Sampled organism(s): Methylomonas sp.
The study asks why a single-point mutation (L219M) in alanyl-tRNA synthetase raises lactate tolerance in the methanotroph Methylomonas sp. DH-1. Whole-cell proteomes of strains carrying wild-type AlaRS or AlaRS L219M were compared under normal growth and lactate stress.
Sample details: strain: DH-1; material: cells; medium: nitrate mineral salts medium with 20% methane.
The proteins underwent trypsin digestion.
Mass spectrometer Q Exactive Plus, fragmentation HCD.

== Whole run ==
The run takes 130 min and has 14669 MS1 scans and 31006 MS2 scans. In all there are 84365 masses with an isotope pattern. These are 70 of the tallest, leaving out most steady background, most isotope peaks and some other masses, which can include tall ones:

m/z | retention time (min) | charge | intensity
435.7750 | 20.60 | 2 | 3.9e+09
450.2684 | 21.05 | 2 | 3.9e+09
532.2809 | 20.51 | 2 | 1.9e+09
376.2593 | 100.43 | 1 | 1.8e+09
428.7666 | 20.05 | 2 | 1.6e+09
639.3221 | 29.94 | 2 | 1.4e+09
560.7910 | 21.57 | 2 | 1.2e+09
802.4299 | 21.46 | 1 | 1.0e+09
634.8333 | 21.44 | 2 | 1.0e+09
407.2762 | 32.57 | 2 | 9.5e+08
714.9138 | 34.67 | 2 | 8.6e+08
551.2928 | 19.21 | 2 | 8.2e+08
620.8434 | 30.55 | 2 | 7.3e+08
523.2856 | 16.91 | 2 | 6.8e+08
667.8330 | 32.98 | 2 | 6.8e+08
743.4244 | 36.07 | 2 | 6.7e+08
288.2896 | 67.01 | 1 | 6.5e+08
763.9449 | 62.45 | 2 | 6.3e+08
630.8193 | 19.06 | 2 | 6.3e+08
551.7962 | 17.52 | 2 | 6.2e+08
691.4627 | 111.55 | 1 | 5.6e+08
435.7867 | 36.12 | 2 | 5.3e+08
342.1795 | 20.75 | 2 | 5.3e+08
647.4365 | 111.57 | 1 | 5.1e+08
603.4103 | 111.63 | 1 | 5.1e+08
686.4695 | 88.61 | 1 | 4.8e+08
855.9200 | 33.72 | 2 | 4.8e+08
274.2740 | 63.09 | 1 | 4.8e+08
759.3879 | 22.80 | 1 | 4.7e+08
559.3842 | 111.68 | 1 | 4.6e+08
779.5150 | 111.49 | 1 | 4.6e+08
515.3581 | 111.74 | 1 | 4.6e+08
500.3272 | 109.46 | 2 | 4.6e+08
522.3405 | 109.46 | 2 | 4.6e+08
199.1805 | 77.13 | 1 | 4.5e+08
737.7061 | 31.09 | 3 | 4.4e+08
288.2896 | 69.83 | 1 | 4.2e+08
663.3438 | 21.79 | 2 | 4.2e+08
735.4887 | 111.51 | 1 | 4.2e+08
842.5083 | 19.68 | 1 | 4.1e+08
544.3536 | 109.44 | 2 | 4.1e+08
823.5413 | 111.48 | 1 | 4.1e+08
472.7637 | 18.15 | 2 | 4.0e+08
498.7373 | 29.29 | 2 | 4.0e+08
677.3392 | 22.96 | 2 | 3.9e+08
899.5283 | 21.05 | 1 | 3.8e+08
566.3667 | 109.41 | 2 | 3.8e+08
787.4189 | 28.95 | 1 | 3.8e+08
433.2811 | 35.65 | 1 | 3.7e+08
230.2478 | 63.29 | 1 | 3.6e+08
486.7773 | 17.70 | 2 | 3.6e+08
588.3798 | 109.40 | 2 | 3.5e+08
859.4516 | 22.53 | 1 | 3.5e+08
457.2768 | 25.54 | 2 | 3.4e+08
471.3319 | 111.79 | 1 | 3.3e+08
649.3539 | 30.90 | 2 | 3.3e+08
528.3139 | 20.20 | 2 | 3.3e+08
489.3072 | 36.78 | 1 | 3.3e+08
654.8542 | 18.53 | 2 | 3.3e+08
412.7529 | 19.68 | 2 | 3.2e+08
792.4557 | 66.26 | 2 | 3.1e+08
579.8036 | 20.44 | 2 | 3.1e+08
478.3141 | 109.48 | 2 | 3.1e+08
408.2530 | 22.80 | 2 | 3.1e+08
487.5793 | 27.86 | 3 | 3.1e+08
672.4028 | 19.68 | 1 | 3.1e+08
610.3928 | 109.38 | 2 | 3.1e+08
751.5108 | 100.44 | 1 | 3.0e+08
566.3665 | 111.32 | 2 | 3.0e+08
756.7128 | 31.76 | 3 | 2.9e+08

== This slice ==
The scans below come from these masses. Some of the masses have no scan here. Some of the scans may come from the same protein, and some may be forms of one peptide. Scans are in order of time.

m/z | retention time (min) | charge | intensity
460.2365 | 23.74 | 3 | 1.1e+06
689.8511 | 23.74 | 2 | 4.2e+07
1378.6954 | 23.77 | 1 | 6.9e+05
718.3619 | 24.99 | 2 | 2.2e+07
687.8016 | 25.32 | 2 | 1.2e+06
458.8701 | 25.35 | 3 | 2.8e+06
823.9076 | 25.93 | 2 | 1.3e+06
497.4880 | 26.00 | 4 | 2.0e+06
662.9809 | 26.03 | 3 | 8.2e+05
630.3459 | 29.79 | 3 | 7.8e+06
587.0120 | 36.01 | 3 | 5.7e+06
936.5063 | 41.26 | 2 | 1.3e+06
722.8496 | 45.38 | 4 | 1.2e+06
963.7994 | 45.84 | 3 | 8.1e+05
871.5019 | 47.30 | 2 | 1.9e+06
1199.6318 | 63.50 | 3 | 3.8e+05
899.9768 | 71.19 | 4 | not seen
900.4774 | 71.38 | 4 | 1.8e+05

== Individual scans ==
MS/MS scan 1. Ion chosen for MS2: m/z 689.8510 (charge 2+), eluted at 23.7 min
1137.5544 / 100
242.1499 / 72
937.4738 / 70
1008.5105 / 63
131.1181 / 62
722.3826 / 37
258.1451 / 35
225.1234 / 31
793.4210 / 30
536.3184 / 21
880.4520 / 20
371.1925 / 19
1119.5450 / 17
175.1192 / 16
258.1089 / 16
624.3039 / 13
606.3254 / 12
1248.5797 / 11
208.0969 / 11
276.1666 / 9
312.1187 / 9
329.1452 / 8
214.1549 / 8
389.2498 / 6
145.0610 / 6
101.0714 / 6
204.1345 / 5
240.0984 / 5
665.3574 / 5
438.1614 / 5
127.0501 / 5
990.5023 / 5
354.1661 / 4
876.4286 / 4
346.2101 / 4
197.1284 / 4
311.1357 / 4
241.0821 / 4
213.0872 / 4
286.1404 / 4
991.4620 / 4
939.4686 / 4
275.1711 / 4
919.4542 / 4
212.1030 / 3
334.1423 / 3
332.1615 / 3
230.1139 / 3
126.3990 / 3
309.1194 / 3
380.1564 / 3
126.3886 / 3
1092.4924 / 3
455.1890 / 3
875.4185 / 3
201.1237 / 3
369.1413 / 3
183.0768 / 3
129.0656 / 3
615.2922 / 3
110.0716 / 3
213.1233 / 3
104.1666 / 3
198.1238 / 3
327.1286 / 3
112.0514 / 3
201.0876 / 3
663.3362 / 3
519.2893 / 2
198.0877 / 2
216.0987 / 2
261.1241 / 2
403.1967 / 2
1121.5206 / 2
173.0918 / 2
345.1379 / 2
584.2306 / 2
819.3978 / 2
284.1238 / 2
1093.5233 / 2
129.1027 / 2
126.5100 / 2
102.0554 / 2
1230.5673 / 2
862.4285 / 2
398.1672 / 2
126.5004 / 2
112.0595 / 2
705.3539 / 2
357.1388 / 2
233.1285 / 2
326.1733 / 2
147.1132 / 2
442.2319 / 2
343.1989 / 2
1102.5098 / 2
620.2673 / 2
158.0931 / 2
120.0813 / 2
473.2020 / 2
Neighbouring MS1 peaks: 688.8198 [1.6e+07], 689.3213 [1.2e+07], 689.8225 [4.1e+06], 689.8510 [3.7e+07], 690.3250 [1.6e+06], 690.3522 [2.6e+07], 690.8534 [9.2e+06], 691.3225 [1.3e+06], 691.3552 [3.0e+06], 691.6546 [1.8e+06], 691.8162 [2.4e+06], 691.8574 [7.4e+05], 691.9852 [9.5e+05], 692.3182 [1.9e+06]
Peaks accounted for: imm. Q = 101.0714; imm. E = 102.0554; imm. F = 120.0813; internal GS-H2O = 127.0501; internal AG = 129.0656; internal GS = 145.0610; y1-NH3+ = 158.0931; internal EA-CO = 173.0918; y1+ = 175.1192; internal EA-H2O = 183.0768; internal AGS-H2O = 198.0877; internal EA = 201.0876; a2+ = 214.1549; internal AGS = 216.0987; b2-NH3+ = 225.1234; internal QE-CO = 230.1139; internal QE-H2O = 240.0984; b2+ = 242.1499; internal QE = 258.1089; y2+ = 276.1666; internal QEA-H2O = 311.1357; internal QEA = 329.1452; internal GEF = 334.1423; a3+ = 343.1989; internal EAGS = 345.1379; b3-NH3+ = 354.1661; b3+ = 371.1925; y3+ = 389.2498; b4+ = 442.2319; y4-NH3+ = 519.2893; y4+ = 536.3184; y12-H2O++ = 624.3039; y5+ = 665.3574; y6-NH3+ = 705.3539; y6+ = 722.3826; y7+ = 793.4210; y8+ = 880.4520; y9-H2O+ = 919.4542; y9+ = 937.4738; y10-H2O+ = 990.5023; y10+ = 1008.5105; y11-H2O+ = 1119.5450; y11+ = 1137.5544; y12-NH3+ = 1248.5797
Interpretation: LQEAGSAGEFLTR 0.99

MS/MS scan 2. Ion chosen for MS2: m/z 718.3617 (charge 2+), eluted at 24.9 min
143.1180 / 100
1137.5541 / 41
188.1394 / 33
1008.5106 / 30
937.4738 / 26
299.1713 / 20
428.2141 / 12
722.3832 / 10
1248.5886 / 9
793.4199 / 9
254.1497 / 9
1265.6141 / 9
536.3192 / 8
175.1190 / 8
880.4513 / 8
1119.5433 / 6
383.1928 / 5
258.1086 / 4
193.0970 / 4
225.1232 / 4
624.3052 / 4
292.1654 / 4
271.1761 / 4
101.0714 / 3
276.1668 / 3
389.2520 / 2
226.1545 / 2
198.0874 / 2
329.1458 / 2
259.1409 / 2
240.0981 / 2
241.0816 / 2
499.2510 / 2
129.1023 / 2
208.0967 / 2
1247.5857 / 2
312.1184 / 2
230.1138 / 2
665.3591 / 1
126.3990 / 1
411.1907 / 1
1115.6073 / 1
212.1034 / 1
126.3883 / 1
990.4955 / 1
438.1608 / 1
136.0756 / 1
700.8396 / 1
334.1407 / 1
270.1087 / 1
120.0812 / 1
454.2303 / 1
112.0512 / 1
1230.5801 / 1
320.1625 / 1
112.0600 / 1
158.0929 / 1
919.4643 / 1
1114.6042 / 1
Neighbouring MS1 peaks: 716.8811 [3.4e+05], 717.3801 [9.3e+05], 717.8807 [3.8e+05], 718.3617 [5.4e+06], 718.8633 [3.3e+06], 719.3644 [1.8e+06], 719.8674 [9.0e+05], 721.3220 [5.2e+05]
Compared with scan 1, this peptide measures about 57.02 Da heavier. Recurring here: that scan's y4+, y5+, y6+, y7+, y8+, y9+, y10+ and y11+. Moved by the same mass: scan 1's b2+ to 299.1713, b3+ to 428.2141, b4+ to 499.2510.
Peaks accounted for: imm. Q = 101.0714; imm. F = 120.0812; a1+ = 143.1180; y1-NH3+ = 158.0929; y1+ = 175.1190; internal QE-CO = 230.1138; internal QE-H2O = 240.0981; internal QE = 258.1086; y2-NH3+ = 259.1409; a2+ = 271.1761; y2+ = 276.1668; b2+ = 299.1713; internal QEA = 329.1458; internal GEF = 334.1407; y3+ = 389.2520; b3-NH3+ = 411.1907; b3+ = 428.2141; b4+ = 499.2510; y4+ = 536.3192; y12-H2O++ = 624.3052; y5+ = 665.3591; y6+ = 722.3832; y7+ = 793.4199; y8+ = 880.4513; y9-H2O+ = 919.4643; y9+ = 937.4738; y10-H2O+ = 990.4955; y10+ = 1008.5106; y11-H2O+ = 1119.5433; y11+ = 1137.5541; y12-NH3+ = 1248.5886; y12+ = 1265.6141
Interpretation: (cam)-LQEAGSAGEFLTR 0.75

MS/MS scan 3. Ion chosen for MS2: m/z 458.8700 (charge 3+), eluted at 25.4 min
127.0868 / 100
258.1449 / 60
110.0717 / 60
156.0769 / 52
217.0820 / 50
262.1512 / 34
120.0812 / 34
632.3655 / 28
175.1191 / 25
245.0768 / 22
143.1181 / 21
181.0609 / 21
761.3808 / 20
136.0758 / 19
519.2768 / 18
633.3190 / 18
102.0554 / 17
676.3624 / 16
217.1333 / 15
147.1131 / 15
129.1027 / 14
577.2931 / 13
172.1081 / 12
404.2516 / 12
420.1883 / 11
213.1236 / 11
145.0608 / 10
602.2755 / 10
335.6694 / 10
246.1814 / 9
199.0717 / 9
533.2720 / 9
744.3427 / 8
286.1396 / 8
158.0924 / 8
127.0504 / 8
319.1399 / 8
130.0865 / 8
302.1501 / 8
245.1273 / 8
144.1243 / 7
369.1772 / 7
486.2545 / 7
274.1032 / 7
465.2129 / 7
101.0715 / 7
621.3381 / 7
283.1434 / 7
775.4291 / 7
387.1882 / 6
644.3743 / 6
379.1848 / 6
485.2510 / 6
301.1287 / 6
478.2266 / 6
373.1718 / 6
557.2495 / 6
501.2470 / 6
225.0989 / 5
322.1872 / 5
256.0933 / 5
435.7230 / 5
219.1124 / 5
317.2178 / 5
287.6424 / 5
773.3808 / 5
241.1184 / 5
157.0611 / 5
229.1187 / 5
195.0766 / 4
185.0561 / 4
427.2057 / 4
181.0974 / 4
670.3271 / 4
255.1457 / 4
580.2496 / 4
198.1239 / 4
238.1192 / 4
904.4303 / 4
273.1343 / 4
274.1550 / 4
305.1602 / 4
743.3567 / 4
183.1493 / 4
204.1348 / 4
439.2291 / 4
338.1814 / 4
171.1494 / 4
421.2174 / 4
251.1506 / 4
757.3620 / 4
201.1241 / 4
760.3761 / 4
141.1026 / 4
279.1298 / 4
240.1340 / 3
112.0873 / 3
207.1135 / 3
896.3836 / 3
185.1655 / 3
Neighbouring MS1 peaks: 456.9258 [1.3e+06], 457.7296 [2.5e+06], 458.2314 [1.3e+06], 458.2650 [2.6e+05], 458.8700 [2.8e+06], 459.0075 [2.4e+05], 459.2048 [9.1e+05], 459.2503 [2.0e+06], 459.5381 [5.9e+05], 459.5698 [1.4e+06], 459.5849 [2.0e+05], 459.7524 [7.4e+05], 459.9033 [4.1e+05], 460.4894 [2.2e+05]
Peaks accounted for: imm. E = 102.0554; imm. H = 110.0717; imm. F = 120.0812; imm. Y = 136.0758; y1+ = 156.0769; a2+ = 217.0820; b2+ = 245.0768; y2-H2O+ = 301.1287; y2+ = 319.1399; y5++ = 335.6694; internal SHL = 338.1814; y6++ = 379.1848; y3+ = 420.1883; internal SHLT = 439.2291; internal FSHL = 485.2510; y8++ = 501.2470; y4+ = 533.2720; y5+ = 670.3271; y6+ = 757.3620; y7+ = 904.4303
Interpretation: DEEPFSHLTYH 0.99

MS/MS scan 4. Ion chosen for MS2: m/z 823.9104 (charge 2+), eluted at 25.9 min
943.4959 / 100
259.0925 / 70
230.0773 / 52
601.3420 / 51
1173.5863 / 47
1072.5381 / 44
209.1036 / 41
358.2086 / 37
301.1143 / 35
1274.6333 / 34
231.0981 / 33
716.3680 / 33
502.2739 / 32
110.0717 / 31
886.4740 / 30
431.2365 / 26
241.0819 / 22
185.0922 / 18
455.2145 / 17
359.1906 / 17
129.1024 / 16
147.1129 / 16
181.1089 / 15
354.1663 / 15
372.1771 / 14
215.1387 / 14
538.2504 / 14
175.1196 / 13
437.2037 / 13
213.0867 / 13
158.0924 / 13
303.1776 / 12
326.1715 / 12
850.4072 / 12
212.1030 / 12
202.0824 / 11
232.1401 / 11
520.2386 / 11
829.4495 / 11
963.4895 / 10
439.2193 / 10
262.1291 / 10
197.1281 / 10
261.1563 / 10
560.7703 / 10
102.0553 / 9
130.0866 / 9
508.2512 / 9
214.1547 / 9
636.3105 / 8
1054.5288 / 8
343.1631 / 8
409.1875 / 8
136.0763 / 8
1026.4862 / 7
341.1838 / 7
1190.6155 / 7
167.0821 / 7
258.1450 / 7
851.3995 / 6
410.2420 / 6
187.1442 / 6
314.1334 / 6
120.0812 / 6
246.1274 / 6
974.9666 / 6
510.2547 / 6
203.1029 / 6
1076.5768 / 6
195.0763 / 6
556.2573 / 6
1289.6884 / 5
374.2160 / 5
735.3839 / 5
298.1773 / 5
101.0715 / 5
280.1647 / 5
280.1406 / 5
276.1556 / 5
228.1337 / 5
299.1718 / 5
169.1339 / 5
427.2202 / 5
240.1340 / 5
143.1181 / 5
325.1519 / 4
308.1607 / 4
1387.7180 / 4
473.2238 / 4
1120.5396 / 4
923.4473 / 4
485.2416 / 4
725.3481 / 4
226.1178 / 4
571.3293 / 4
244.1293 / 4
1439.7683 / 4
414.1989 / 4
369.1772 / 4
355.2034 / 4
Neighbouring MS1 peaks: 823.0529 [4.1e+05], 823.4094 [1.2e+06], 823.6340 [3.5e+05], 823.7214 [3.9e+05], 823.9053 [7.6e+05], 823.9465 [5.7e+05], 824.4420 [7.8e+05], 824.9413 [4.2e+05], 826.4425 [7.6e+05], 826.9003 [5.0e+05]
Peaks accounted for: a1+ = 102.0553; y1-NH3+ = 158.0924; y1+ = 175.1196; internal TT-H2O = 185.0922; internal LT-CO = 187.1442; internal LT-H2O = 197.1281; internal TT = 203.1029; internal LT = 215.1387; internal GGL = 228.1337; a2+ = 231.0981; y2+ = 232.1401; b2-H2O+ = 241.0819; b2+ = 259.0925; internal VAGA = 299.1718; y3+ = 303.1776; internal GGLD = 343.1631; b3-H2O+ = 354.1663; b3+ = 372.1771; y4+ = 374.2160; y5+ = 431.2365; b4-H2O+ = 455.2145; b4+ = 473.2238; y6-NH3+ = 485.2416; y6+ = 502.2739; b5-H2O+ = 556.2573; y7+ = 601.3420; y8+ = 716.3680; y9+ = 829.4495; y10+ = 886.4740; y11+ = 943.4959; y12-H2O+ = 1054.5288; y12+ = 1072.5381; y13+ = 1173.5863; y14+ = 1274.6333; y15+ = 1387.7180
Interpretation: EELTTEGGLDVAGAAGR via the M+1 peak 0.99

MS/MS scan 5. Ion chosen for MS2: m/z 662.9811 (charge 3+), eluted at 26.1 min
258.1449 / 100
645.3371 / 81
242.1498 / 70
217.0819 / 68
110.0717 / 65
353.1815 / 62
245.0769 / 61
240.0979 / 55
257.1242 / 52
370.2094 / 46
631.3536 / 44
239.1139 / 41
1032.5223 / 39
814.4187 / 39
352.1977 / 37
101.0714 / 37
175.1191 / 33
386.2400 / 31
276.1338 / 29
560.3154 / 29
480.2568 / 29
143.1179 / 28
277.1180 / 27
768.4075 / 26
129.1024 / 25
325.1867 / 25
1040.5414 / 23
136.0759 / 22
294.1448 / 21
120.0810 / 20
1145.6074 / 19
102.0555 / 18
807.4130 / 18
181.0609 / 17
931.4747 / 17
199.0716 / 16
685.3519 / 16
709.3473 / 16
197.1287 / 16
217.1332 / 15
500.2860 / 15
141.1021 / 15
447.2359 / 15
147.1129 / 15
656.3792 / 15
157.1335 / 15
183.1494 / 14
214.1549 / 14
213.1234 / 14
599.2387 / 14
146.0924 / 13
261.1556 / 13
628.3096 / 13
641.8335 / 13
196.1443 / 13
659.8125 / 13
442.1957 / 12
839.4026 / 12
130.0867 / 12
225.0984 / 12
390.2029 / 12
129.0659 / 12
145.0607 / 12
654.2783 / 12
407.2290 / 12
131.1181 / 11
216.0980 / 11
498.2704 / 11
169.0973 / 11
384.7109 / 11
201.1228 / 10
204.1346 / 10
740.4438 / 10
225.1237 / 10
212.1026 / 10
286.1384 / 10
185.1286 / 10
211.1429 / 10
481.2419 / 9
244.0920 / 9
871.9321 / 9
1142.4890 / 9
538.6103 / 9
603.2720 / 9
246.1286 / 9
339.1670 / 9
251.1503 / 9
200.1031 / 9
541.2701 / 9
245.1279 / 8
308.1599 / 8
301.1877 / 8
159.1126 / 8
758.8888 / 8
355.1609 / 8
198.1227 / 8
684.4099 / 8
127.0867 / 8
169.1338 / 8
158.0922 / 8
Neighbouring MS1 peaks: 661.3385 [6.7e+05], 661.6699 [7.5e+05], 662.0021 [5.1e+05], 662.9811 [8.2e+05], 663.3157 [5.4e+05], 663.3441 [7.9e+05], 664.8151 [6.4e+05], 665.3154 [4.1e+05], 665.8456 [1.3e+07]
Compared with scan 3, this peptide measures about 612.33 Da heavier. The peaks in common include scan 3's b2+. Moved by the same mass, divided by the ion's charge: that scan's y1+ to 768.4075 (y7+ here), y2+ to 931.4747 (y8+ here), y3+ to 1032.5223 (y9+ here), y4+ to 1145.6074 (y10+ here), y5++ to 641.8335 (y11++ here).
Peaks accounted for: imm. E = 102.0555; imm. H = 110.0717; imm. F = 120.0810; imm. Y = 136.0759; y1-NH3+ = 158.0922; y1+ = 175.1191; a2+ = 217.0819; b2+ = 245.0769; y2-NH3+ = 245.1279; internal HLT = 352.1977; internal AINA = 370.2094; y7++ = 384.7109; y4+ = 447.2359; y14+++ = 538.6103; y5+ = 560.3154; y6+ = 631.3536; y11++ = 641.8335; y12++ = 685.3519; y13++ = 758.8888; y7+ = 768.4075; y14++ = 807.4130; y15++ = 871.9321; y8+ = 931.4747; y9+ = 1032.5223; y10+ = 1145.6074
Interpretation: DEEPFSHLTYHAINASR 0.99

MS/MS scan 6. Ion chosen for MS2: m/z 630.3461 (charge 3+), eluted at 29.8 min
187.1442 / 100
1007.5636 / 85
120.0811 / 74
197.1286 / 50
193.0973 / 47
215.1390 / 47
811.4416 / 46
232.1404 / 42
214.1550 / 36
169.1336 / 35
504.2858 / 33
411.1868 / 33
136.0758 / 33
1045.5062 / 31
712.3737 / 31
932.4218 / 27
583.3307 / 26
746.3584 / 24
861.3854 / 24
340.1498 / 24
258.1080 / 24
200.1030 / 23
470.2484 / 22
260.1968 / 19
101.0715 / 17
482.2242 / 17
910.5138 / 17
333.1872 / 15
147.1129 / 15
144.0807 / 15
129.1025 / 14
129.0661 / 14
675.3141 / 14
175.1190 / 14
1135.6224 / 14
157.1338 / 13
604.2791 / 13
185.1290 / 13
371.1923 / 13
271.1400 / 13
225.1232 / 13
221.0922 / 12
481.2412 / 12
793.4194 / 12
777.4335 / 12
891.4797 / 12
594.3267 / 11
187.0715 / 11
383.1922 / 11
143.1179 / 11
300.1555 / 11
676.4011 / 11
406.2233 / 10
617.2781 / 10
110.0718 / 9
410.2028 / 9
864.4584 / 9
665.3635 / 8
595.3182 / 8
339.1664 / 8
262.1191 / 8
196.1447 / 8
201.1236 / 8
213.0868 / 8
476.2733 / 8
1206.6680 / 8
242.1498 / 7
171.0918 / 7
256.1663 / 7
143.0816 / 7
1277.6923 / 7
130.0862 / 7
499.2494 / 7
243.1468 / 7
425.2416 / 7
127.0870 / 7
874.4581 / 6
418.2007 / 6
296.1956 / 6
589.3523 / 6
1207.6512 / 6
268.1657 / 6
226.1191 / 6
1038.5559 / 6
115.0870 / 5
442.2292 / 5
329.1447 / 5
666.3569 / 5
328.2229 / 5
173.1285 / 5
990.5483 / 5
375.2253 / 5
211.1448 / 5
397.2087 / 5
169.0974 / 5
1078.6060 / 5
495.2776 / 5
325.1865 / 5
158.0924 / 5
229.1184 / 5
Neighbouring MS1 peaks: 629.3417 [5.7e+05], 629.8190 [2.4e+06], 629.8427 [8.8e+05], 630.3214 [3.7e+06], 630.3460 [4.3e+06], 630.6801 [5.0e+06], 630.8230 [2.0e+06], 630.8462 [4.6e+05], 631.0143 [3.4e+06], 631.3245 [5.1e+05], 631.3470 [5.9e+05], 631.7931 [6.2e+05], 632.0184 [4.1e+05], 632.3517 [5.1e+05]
Peaks accounted for: a1+ = 101.0715; imm. H = 110.0718; y1-NH3+ = 158.0924; y1+ = 175.1190; internal AAG = 200.1030; a2+ = 214.1550; b2-NH3+ = 225.1232; internal GAP = 226.1191; y2+ = 232.1404; b2+ = 242.1498; internal AAL = 256.1663; internal DAA = 258.1080; internal APV = 268.1657; internal AAGA = 271.1400; internal PVV = 296.1956; internal IDA = 300.1555; internal GAPV = 325.1865; y3+ = 333.1872; b3-H2O+ = 339.1664; b3-NH3+ = 340.1498; internal IDAA = 371.1923; y7++ = 406.2233; b4-H2O+ = 410.2028; b4-NH3+ = 411.1868; internal PVVE = 425.2416; y4+ = 470.2484; b5-H2O+ = 481.2412; b5-NH3+ = 482.2242; y9-H2O++ = 495.2776; b5+ = 499.2494; y9++ = 504.2858; y5+ = 583.3307; b6-H2O+ = 594.3267; b6-NH3+ = 595.3182; b7-H2O+ = 665.3635; b7-NH3+ = 666.3569; y6+ = 712.3737; b9-H2O+ = 793.4194; b9+ = 811.4416; b10-H2O+ = 864.4584; y8+ = 910.5138; y9-NH3+ = 990.5483; y9+ = 1007.5636; b12+ = 1078.6060; y11+ = 1135.6224; y12+ = 1206.6680; y13+ = 1277.6923
Interpretation: QIDAALAAGAPVVELHTGR 0.99
Apparently also in the isolation window: TILADAAWADGR/2 at m/z 630.32, with b2+ = 215.1390; b3+ = 328.2229; y7+ = 746.3584; y8+ = 861.3854; y9+ = 932.4218; y10+ = 1045.5062

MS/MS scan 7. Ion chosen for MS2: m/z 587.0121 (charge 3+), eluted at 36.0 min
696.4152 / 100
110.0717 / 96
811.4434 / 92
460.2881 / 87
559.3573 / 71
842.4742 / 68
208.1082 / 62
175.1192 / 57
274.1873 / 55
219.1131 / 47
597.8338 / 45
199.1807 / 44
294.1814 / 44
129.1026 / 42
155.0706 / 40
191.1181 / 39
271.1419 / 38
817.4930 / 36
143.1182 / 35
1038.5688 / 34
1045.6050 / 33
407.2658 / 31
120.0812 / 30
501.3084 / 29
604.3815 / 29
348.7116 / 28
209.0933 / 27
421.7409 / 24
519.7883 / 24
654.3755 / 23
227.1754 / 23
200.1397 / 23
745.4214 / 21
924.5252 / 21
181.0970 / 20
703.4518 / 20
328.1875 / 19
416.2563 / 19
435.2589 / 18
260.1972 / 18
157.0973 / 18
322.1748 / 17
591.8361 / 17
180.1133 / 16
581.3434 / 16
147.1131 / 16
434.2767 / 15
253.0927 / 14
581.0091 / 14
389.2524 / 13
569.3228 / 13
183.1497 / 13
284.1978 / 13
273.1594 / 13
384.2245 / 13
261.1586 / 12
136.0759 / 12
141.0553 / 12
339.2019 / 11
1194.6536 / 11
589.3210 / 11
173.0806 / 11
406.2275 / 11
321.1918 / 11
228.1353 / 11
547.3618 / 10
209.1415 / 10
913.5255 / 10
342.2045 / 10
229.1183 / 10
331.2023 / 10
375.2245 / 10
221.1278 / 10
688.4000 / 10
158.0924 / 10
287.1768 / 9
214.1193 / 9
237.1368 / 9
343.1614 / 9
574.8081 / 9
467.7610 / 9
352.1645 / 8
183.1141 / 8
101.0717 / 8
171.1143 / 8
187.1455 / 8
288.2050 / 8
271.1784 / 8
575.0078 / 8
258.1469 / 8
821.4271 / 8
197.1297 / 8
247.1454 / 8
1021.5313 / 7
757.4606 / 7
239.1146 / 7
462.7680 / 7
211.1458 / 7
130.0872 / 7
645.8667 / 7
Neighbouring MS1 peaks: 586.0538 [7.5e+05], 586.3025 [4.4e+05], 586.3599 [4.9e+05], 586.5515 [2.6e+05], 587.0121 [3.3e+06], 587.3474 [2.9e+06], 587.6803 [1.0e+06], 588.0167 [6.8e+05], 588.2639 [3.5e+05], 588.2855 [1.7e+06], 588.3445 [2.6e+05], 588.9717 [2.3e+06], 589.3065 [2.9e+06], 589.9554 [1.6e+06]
Peaks accounted for: a1+ = 101.0717; imm. H = 110.0717; internal GV-CO = 129.1026; internal LG-CO = 143.1182; internal GV = 157.0973; y1-NH3+ = 158.0924; internal LG = 171.1143; y1+ = 175.1192; internal PI-CO = 183.1497; internal IL-CO = 199.1807; internal NI-CO = 200.1397; b2-H2O+ = 208.1082; b2-NH3+ = 209.0933; internal HV-CO = 209.1415; internal PI = 211.1458; internal VN = 214.1193; internal IL = 227.1754; internal NI = 228.1353; internal ID = 229.1183; internal HV = 237.1368; internal DH = 253.0927; internal GVN = 271.1419; y2-NH3+ = 271.1784; internal LLG = 284.1978; y2+ = 288.2050; b3-H2O+ = 321.1918; b3-NH3+ = 322.1748; b3+ = 339.2019; internal NID = 343.1614; y6++ = 348.7116; internal DHV = 352.1645; internal LGVN = 384.2245; y3+ = 389.2524; y7++ = 406.2275; b4-H2O+ = 434.2767; b4-NH3+ = 435.2589; y4+ = 460.2881; y8++ = 462.7680; y9++ = 519.7883; b5-H2O+ = 547.3618; y5+ = 559.3573; y10++ = 569.3228; precursor-H2O+++ = 581.0091; precursor-NH3+++ = 581.3434; y11-NH3++ = 589.3210; b11-H2O++ = 591.8361; y11++ = 597.8338; b6-H2O+ = 604.3815; y12-NH3++ = 645.8667; y12++ = 654.3755; y6+ = 696.4152; b7-H2O+ = 703.4518; y7+ = 811.4434; b8-H2O+ = 817.4930; y8+ = 924.5252; y9+ = 1038.5688; b10-H2O+ = 1045.6050; y11+ = 1194.6536
Interpretation: QPILLGVNIDHVATLR 0.99

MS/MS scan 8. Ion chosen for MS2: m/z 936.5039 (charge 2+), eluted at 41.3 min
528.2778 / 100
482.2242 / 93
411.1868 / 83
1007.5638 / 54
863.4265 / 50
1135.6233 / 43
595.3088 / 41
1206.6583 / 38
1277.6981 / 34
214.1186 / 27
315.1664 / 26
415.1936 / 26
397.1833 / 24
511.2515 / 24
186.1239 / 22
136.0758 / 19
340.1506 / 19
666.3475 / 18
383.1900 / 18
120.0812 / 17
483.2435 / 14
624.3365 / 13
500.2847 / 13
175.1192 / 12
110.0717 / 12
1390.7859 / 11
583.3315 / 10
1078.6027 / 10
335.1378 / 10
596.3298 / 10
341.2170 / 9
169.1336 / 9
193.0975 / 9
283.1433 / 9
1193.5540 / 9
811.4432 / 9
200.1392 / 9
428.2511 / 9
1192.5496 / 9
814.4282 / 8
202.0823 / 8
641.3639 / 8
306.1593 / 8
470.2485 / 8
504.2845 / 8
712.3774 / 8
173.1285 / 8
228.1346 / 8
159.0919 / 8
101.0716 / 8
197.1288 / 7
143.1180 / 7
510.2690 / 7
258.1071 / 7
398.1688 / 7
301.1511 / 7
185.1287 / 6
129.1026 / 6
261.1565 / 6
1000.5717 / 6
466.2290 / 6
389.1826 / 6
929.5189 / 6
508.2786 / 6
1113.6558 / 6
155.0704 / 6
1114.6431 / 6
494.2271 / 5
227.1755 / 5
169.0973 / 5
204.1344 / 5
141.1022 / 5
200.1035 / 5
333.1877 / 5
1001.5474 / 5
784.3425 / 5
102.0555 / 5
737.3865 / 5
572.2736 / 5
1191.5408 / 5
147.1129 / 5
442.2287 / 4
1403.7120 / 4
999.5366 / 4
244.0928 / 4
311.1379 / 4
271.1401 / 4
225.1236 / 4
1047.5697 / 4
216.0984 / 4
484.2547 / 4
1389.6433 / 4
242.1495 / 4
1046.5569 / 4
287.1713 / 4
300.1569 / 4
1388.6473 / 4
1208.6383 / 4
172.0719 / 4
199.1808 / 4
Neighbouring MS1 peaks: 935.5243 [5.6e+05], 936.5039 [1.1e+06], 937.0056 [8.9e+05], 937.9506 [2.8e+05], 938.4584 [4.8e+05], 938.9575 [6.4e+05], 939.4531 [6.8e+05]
Against scan 6, this peptide measures about 17.02 Da lighter. Shared peaks include scan 6's y4+, y5+, y6+, y9+, y9++, y11+, y12+ and y13+. Moved by the same mass: that scan's b2+ to 225.1236, b5+ to 482.2242.
Peaks accounted for: imm. Q = 101.0716; imm. E = 102.0555; imm. H = 110.0717; internal AP-CO = 141.1022; internal AP = 169.0973; y1+ = 175.1192; internal AL = 185.1287; a2+ = 197.1288; internal AAG = 200.1035; b2+ = 225.1236; internal DAA = 258.1071; internal AAGA = 271.1401; internal IDA = 300.1569; y3+ = 333.1877; b3+ = 340.1506; a4+ = 383.1900; b4+ = 411.1868; y4+ = 470.2485; b5+ = 482.2242; y9++ = 504.2845; y5+ = 583.3315; b6+ = 595.3088; b7+ = 666.3475; y6+ = 712.3774; b8+ = 737.3865; y7+ = 811.4432; y9+ = 1007.5638; y10+ = 1078.6027; y11+ = 1135.6233; y12+ = 1206.6583; y13+ = 1277.6981; y14+ = 1390.7859
Interpretation: (pyro)-QIDAALAAGAPVVELHTGR 0.99

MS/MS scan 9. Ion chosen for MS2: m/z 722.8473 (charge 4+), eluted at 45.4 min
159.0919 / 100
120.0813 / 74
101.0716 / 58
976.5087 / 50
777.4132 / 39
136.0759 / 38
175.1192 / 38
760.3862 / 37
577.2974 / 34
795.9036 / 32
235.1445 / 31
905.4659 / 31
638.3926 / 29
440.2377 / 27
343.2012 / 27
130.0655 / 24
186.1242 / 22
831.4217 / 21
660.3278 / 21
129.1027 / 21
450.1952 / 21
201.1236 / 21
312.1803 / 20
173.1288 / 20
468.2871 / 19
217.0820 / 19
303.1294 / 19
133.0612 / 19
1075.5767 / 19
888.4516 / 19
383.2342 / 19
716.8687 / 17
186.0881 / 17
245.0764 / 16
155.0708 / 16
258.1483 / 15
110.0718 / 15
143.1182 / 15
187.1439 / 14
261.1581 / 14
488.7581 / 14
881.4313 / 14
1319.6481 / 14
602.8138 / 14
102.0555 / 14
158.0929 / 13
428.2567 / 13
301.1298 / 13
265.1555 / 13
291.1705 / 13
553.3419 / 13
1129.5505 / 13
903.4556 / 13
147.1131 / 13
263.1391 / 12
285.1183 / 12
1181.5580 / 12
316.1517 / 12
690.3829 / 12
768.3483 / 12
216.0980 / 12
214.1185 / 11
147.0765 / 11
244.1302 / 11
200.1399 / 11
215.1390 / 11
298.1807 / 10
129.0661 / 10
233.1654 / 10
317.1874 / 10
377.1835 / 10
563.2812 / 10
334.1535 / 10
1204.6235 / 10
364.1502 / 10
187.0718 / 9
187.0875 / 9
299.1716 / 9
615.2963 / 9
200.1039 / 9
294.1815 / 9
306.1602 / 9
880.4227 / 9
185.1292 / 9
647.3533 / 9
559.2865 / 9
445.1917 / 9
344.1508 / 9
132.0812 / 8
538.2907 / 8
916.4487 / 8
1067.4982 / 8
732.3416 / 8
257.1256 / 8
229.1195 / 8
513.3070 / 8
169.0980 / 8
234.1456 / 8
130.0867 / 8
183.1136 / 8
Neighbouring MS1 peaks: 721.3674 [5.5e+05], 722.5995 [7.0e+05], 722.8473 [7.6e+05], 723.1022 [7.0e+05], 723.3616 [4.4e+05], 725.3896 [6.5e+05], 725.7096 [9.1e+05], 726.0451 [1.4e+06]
Peaks accounted for: imm. Q = 101.0716; imm. E = 102.0555; imm. H = 110.0718; imm. F = 120.0813; a2+ = 147.0765; y1-NH3+ = 158.0929; imm. W = 159.0919; internal LS-CO = 173.1288; y1+ = 175.1192; internal LS-H2O = 183.1136; internal NA = 186.0881; internal AQ = 200.1039; internal LS = 201.1236; internal SQ = 216.0980; internal SE = 217.0820; internal LD = 229.1195; internal FL-CO = 233.1654; internal DE = 245.0764; internal NAA = 257.1256; internal FL = 261.1581; b3-H2O+ = 285.1183; internal VAQ = 299.1716; internal WN = 301.1298; b3+ = 303.1294; internal FW-CO = 306.1602; y2+ = 312.1803; internal SLD = 316.1517; internal FW = 334.1535; internal AASL = 343.2012; internal SEF = 364.1502; y3+ = 440.2377; internal SLDE = 445.1917; b4+ = 450.1952; y8++ = 488.7581; y9++ = 538.2907; y4-H2O+ = 559.2865; b5+ = 563.2812; y4+ = 577.2974; y10++ = 602.8138; y11++ = 660.3278; y5+ = 690.3829; y12++ = 716.8687; y13++ = 760.3862; y6+ = 777.4132; y14++ = 795.9036; y15++ = 831.4217; y16++ = 888.4516; y7+ = 905.4659; y8+ = 976.5087; y9+ = 1075.5767; y10+ = 1204.6235; y11+ = 1319.6481
Interpretation: SSQFLSEFWNAASLDEVAQSLHQHR via the M+1 peak 0.70; else SSQFLSEFWN(deam)AASLDEVAQSLHQHR 0.25
Deamidation and a 13C precursor both add about 1 Da.

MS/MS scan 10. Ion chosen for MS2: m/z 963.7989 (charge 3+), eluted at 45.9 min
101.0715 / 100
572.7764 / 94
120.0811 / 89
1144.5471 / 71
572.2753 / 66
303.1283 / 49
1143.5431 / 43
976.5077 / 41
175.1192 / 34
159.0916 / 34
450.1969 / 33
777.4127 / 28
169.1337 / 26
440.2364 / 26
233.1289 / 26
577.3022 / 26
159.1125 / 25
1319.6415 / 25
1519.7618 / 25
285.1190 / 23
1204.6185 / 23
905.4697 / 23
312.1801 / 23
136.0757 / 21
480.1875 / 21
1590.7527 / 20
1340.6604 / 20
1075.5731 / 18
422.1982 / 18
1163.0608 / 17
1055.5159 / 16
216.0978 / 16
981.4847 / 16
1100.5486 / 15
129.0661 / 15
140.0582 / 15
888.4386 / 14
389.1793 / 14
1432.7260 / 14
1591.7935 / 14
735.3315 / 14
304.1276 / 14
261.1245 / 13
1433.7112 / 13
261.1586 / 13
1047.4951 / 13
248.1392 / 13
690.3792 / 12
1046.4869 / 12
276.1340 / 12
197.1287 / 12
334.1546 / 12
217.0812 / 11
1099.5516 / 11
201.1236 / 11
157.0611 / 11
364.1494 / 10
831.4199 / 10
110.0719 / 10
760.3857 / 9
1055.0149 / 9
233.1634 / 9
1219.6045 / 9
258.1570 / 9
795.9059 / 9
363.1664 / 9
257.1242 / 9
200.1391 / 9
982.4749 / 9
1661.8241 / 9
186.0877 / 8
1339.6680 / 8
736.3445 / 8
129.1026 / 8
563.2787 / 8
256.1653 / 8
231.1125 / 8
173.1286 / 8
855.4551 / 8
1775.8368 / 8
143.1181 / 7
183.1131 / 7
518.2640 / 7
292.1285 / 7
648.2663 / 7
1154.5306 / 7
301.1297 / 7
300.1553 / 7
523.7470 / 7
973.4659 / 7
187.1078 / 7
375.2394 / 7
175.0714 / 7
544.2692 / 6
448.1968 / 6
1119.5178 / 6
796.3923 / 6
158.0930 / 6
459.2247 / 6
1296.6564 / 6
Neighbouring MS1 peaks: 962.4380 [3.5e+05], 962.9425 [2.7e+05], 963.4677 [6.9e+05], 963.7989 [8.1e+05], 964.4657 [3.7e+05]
Peaks accounted for: imm. Q = 101.0715; imm. H = 110.0719; imm. F = 120.0811; b2-H2O+ = 157.0611; y1-NH3+ = 158.0930; imm. W = 159.0916; internal LS-CO = 173.1286; b2+ = 175.0714; y1+ = 175.1192; internal LS-H2O = 183.1131; internal NA = 186.0877; internal LS = 201.1236; internal SQ = 216.0978; internal SE = 217.0812; internal FL-CO = 233.1634; internal QF-CO = 248.1392; internal NAA = 257.1242; internal FL = 261.1586; internal QF = 276.1340; b3-H2O+ = 285.1190; internal EVA = 300.1553; internal WN = 301.1297; b3+ = 303.1283; y2+ = 312.1801; internal FW = 334.1546; internal SQF = 363.1664; internal SEF = 364.1494; y3+ = 440.2364; internal FWN = 448.1968; b4+ = 450.1969; b5+ = 563.2787; y4+ = 577.3022; y5+ = 690.3792; y13++ = 760.3857; y6+ = 777.4127; y14++ = 795.9059; y15++ = 831.4199; y16++ = 888.4386; y7+ = 905.4697; y8+ = 976.5077; y17++ = 981.4847; y18++ = 1055.0149; y18++ 13C = 1055.5159; y9+ = 1075.5731; y20-NH3++ = 1154.5306; y20++ = 1163.0608; y10+ = 1204.6185; y21++ = 1219.6045; y11+ = 1319.6415; y12+ = 1432.7260; y13+ = 1519.7618; y15+ = 1661.8241
Interpretation: SSQFLSEFWNAASLDEVAQSLHQHR via the M+2 peak 0.99

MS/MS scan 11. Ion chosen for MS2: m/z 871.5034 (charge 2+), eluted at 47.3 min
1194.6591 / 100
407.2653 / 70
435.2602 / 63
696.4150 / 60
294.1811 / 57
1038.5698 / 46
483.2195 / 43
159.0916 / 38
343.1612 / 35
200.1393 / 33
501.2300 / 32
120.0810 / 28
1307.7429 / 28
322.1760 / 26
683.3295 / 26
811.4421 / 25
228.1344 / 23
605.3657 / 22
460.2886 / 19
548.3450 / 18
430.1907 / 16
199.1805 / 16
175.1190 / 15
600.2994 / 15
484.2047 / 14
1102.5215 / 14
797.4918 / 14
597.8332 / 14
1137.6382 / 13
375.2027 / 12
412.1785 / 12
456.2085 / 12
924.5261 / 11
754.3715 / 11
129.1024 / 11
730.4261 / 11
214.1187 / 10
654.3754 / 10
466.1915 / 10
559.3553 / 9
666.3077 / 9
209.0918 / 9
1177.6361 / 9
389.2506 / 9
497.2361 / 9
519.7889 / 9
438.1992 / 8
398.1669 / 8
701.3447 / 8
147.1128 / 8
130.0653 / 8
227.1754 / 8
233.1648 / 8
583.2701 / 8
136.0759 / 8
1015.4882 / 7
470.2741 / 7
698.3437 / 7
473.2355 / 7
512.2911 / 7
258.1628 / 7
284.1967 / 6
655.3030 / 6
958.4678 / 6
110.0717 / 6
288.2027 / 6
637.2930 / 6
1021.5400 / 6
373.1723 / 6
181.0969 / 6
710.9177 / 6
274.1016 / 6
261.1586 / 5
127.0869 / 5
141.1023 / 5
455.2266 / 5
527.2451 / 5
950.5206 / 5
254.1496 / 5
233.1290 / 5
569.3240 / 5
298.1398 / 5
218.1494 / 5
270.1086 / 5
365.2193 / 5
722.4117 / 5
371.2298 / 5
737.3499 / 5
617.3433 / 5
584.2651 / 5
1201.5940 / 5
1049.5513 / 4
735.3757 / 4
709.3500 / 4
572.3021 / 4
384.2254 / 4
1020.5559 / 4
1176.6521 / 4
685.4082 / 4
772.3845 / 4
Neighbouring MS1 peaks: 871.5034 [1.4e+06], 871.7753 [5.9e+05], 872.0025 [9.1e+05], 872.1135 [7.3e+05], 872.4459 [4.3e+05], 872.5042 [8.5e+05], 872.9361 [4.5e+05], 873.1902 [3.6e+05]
Compared with scan 7, this peptide measures about 17.02 Da lighter. Shared peaks include that scan's y7+, y8+, y9+, y9++, y10++, y11+, y11++ and y12++. Moved by the same mass: that scan's b3+ to 322.1760.
Peaks accounted for: imm. H = 110.0717; y1+ = 175.1190; a2+ = 181.0969; internal IL-CO = 199.1805; internal NI-CO = 200.1393; b2+ = 209.0918; internal VN = 214.1187; internal IL = 227.1754; internal NI = 228.1344; internal LLG = 284.1967; y2+ = 288.2027; a3+ = 294.1811; b3+ = 322.1760; internal NID = 343.1612; internal LGVN = 384.2254; y3+ = 389.2506; a4+ = 407.2653; b4+ = 435.2602; y4+ = 460.2886; y9++ = 519.7889; b5+ = 548.3450; y5+ = 559.3553; y10++ = 569.3240; y11++ = 597.8332; b6+ = 605.3657; y12++ = 654.3754; y6+ = 696.4150; y13++ = 710.9177; y7+ = 811.4421; y8+ = 924.5261; y9-H2O+ = 1020.5559; y9-NH3+ = 1021.5400; y9+ = 1038.5698; y10+ = 1137.6382; y11-H2O+ = 1176.6521; y11-NH3+ = 1177.6361; y11+ = 1194.6591; y12+ = 1307.7429
Interpretation: (pyro)-QPILLGVNIDHVATLR 0.99

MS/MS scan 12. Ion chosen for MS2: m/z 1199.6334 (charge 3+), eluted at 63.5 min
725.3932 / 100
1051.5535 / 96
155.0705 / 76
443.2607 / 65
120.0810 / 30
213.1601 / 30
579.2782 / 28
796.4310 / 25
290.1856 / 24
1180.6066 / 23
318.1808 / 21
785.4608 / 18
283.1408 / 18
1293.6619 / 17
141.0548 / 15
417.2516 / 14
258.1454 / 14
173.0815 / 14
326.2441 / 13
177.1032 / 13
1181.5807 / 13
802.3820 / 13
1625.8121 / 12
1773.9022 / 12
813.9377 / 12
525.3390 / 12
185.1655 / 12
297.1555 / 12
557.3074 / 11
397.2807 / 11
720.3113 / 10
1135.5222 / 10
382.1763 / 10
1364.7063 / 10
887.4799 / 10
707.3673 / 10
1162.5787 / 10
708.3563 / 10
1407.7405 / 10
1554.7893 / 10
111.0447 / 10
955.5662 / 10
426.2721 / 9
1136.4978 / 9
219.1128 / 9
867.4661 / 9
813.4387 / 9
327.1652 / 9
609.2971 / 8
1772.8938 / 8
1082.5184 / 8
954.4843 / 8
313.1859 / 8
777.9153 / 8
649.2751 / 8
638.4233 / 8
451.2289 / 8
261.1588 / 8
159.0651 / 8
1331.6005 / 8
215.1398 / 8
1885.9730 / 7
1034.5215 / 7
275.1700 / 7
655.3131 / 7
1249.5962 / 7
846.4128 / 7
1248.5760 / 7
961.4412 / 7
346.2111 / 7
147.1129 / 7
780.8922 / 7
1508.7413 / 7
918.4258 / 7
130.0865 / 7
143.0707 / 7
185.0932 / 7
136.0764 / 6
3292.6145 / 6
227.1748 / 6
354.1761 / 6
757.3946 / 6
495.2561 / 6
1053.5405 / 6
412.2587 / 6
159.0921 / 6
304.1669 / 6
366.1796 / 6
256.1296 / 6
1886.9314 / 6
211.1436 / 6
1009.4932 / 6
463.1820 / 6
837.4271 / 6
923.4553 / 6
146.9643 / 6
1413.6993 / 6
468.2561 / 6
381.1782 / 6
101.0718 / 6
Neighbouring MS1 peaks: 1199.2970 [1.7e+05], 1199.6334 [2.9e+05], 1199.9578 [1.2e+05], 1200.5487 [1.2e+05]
Peaks accounted for: imm. Q = 101.0718; imm. F = 120.0810; y1-NH3+ = 130.0865; y1+ = 147.1129; internal PS = 185.0932; a2+ = 185.1655; b2+ = 213.1601; internal LT = 215.1398; internal AF = 219.1128; internal LL = 227.1748; internal PSA = 256.1296; y2-NH3+ = 258.1454; internal LF = 261.1588; y2+ = 275.1700; internal PAN = 283.1408; internal PAQ = 297.1555; internal LAQ = 313.1859; b3+ = 326.2441; internal PSAA = 327.1652; y3+ = 346.2111; internal APAN = 354.1761; internal HDL = 366.1796; b4+ = 397.2807; internal LLAQ = 426.2721; y4+ = 443.2607; internal PANPA = 451.2289; internal PSAAPA = 495.2561; b5+ = 525.3390; y5+ = 557.3074; b6+ = 638.4233; y7-NH3+ = 708.3563; y7+ = 725.3932; b14++ = 777.9153; y8+ = 796.4310; b15++ = 813.4387; b15++ 13C = 813.9377; y9+ = 867.4661; y10+ = 954.4843; y11-NH3+ = 1034.5215; y11+ = 1051.5535; y12-H2O+ = 1162.5787; y12+ = 1180.6066; y13+ = 1293.6619; y14+ = 1364.7063; b13+ = 1407.7405; y28-NH3++ = 1413.6993
Interpretation: VLLAQLDAFAHDLFAFLTTGSAIEPSAAPANPAQK via the M+1 peak 0.99

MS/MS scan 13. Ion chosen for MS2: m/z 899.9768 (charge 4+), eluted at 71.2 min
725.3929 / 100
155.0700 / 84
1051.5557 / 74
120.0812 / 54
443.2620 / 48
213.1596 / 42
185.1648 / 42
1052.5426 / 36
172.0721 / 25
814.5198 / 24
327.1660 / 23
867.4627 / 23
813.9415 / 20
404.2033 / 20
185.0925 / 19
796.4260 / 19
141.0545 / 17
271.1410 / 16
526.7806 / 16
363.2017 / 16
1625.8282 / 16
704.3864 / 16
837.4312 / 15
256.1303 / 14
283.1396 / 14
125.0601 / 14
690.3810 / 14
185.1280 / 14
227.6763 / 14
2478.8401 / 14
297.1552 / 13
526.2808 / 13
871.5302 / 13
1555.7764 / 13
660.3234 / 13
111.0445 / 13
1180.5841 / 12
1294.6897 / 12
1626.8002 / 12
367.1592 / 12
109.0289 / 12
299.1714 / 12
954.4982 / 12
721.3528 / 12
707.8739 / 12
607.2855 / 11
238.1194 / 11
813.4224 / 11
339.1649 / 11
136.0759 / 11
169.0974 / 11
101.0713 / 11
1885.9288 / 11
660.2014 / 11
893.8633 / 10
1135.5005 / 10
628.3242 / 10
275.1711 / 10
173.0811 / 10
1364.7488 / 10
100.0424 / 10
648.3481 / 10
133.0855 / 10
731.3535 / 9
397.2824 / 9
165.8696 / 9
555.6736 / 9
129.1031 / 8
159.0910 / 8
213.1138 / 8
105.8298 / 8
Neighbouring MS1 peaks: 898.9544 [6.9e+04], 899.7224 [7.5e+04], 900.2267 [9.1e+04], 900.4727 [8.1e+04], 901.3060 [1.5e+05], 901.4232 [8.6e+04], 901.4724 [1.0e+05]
Peaks accounted for: imm. Q = 101.0713; imm. F = 120.0812; y1-H2O+ = 129.1031; internal AP = 169.0974; internal PS = 185.0925; internal LA = 185.1280; a2+ = 185.1648; b2+ = 213.1596; internal PSA-H2O = 238.1194; internal PSA = 256.1303; y2+ = 275.1711; internal PAN = 283.1396; internal PAQ = 297.1552; internal PSAA = 327.1660; y7++ = 363.2017; b4+ = 397.2824; y4+ = 443.2620; y11++ = 526.2808; y11++ 13C = 526.7806; b13++ = 704.3864; y7+ = 725.3929; y8+ = 796.4260; b15++ = 813.4224; y9+ = 867.4627; y10+ = 954.4982; y11+ = 1051.5557; y12+ = 1180.5841; b12+ = 1294.6897; b32++ = 1625.8282; y32-H2O++ = 1626.8002
Interpretation: VLLAQLDAFAHDLFAFLTTGSAIEPSAAPANPAQK via the M+1 peak 0.90

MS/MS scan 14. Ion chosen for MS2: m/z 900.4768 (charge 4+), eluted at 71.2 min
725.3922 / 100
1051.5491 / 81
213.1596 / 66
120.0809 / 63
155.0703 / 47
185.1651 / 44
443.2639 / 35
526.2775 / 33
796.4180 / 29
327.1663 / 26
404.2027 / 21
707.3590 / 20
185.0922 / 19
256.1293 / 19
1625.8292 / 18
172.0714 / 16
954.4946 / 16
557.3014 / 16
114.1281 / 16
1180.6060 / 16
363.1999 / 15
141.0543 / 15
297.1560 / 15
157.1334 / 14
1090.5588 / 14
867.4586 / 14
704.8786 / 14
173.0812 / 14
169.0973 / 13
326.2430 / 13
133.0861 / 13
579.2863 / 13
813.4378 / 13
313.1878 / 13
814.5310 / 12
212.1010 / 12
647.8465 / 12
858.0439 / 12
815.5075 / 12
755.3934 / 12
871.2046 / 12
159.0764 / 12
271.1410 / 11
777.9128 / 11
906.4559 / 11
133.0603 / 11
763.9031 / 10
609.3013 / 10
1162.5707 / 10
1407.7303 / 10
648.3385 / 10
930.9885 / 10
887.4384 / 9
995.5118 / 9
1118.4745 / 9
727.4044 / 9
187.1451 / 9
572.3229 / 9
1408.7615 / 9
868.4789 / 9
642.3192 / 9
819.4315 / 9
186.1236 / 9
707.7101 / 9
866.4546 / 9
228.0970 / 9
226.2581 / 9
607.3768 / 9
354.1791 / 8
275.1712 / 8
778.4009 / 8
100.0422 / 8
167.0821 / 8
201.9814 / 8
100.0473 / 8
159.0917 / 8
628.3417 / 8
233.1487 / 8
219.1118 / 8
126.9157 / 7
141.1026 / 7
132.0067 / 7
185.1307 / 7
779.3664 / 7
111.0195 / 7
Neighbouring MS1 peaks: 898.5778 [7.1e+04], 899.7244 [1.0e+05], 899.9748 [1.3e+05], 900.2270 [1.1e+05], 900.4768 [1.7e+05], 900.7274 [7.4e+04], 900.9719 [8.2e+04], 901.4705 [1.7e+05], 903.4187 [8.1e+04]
Peaks accounted for: imm. F = 120.0809; internal AP-CO = 141.1026; internal TG = 159.0764; internal PS-H2O = 167.0821; internal AP = 169.0973; internal PS = 185.0922; a2+ = 185.1651; internal NP = 212.1010; b2+ = 213.1596; internal AF = 219.1118; internal PSA = 256.1293; y2+ = 275.1712; internal PAQ = 297.1560; internal LAQ = 313.1878; b3+ = 326.2430; internal PSAA = 327.1663; internal APAN = 354.1791; y7++ = 363.1999; y4+ = 443.2639; y11++ = 526.2775; y5+ = 557.3014; internal PANPAQ = 579.2863; y6+ = 628.3417; b12++ = 647.8465; y7+ = 725.3922; b14++ = 777.9128; y8+ = 796.4180; b15++ = 813.4378; y9+ = 867.4586; y10+ = 954.4946; y11+ = 1051.5491; y12-H2O+ = 1162.5707; y12+ = 1180.6060; b32++ = 1625.8292
Interpretation: VLLAQLDAFAHDLFAFLTTGSAIEPSAAPANPAQK via the M+3 peak 0.90

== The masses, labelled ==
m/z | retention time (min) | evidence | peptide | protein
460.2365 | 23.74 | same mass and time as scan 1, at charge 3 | LQEAGSAGEFLTR | Biopolymer transport protein ExbB (A0A291IFL2)
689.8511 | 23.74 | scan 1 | LQEAGSAGEFLTR | Biopolymer transport protein ExbB (A0A291IFL2)
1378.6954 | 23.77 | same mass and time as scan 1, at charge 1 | LQEAGSAGEFLTR | Biopolymer transport protein ExbB (A0A291IFL2)
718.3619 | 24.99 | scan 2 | (cam)-LQEAGSAGEFLTR (uncertain) | Biopolymer transport protein ExbB (A0A291IFL2), if the peptide is right
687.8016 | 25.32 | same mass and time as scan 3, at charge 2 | DEEPFSHLTYH | Biopolymer transport protein ExbB (A0A291IFL2)
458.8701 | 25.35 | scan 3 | DEEPFSHLTYH | Biopolymer transport protein ExbB (A0A291IFL2)
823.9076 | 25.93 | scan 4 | EELTTEGGLDVAGAAGR via the M+1 peak | pdxJ
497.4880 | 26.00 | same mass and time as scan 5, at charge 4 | DEEPFSHLTYHAINASR | Biopolymer transport protein ExbB (A0A291IFL2)
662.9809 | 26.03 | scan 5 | DEEPFSHLTYHAINASR | Biopolymer transport protein ExbB (A0A291IFL2)
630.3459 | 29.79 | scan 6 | QIDAALAAGAPVVELHTGR | pdxJ
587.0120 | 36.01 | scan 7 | QPILLGVNIDHVATLR | pdxJ
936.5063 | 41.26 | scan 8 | (pyro)-QIDAALAAGAPVVELHTGR | pdxJ
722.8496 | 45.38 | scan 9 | SSQFLSEFWNAASLDEVAQSLHQHR via the M+1 peak (uncertain) | Biopolymer transport protein ExbB (A0A291IFL2)
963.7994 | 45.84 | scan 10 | SSQFLSEFWNAASLDEVAQSLHQHR via the M+2 peak | Biopolymer transport protein ExbB (A0A291IFL2)
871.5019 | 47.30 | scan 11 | (pyro)-QPILLGVNIDHVATLR | pdxJ
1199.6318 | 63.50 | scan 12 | VLLAQLDAFAHDLFAFLTTGSAIEPSAAPANPAQK via the M+1 peak | Biopolymer transport protein ExbB (A0A291IFL2)
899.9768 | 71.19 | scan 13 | VLLAQLDAFAHDLFAFLTTGSAIEPSAAPANPAQK via the M+1 peak | Biopolymer transport protein ExbB (A0A291IFL2)
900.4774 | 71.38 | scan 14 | VLLAQLDAFAHDLFAFLTTGSAIEPSAAPANPAQK via the M+3 peak | Biopolymer transport protein ExbB (A0A291IFL2)

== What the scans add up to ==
- Scans 1, 3, 5, 9, 10, 12, 13 and 14: 5 peptides of Biopolymer transport protein ExbB (A1356_06810, A0A291IFL2, Methylomonas koyamae). These scans cover residues 50-91, 101-113 and 204-238 of its 247 residues. Scan 2 may belong here too.
- Scans 4, 6, 7, 8 and 11: 3 peptides of Pyridoxine 5'-phosphate synthase (pdxJ, A0A177N6V1, Methylomonas koyamae). These scans cover residues 4-19, 101-117 and 142-160 of its 247 residues.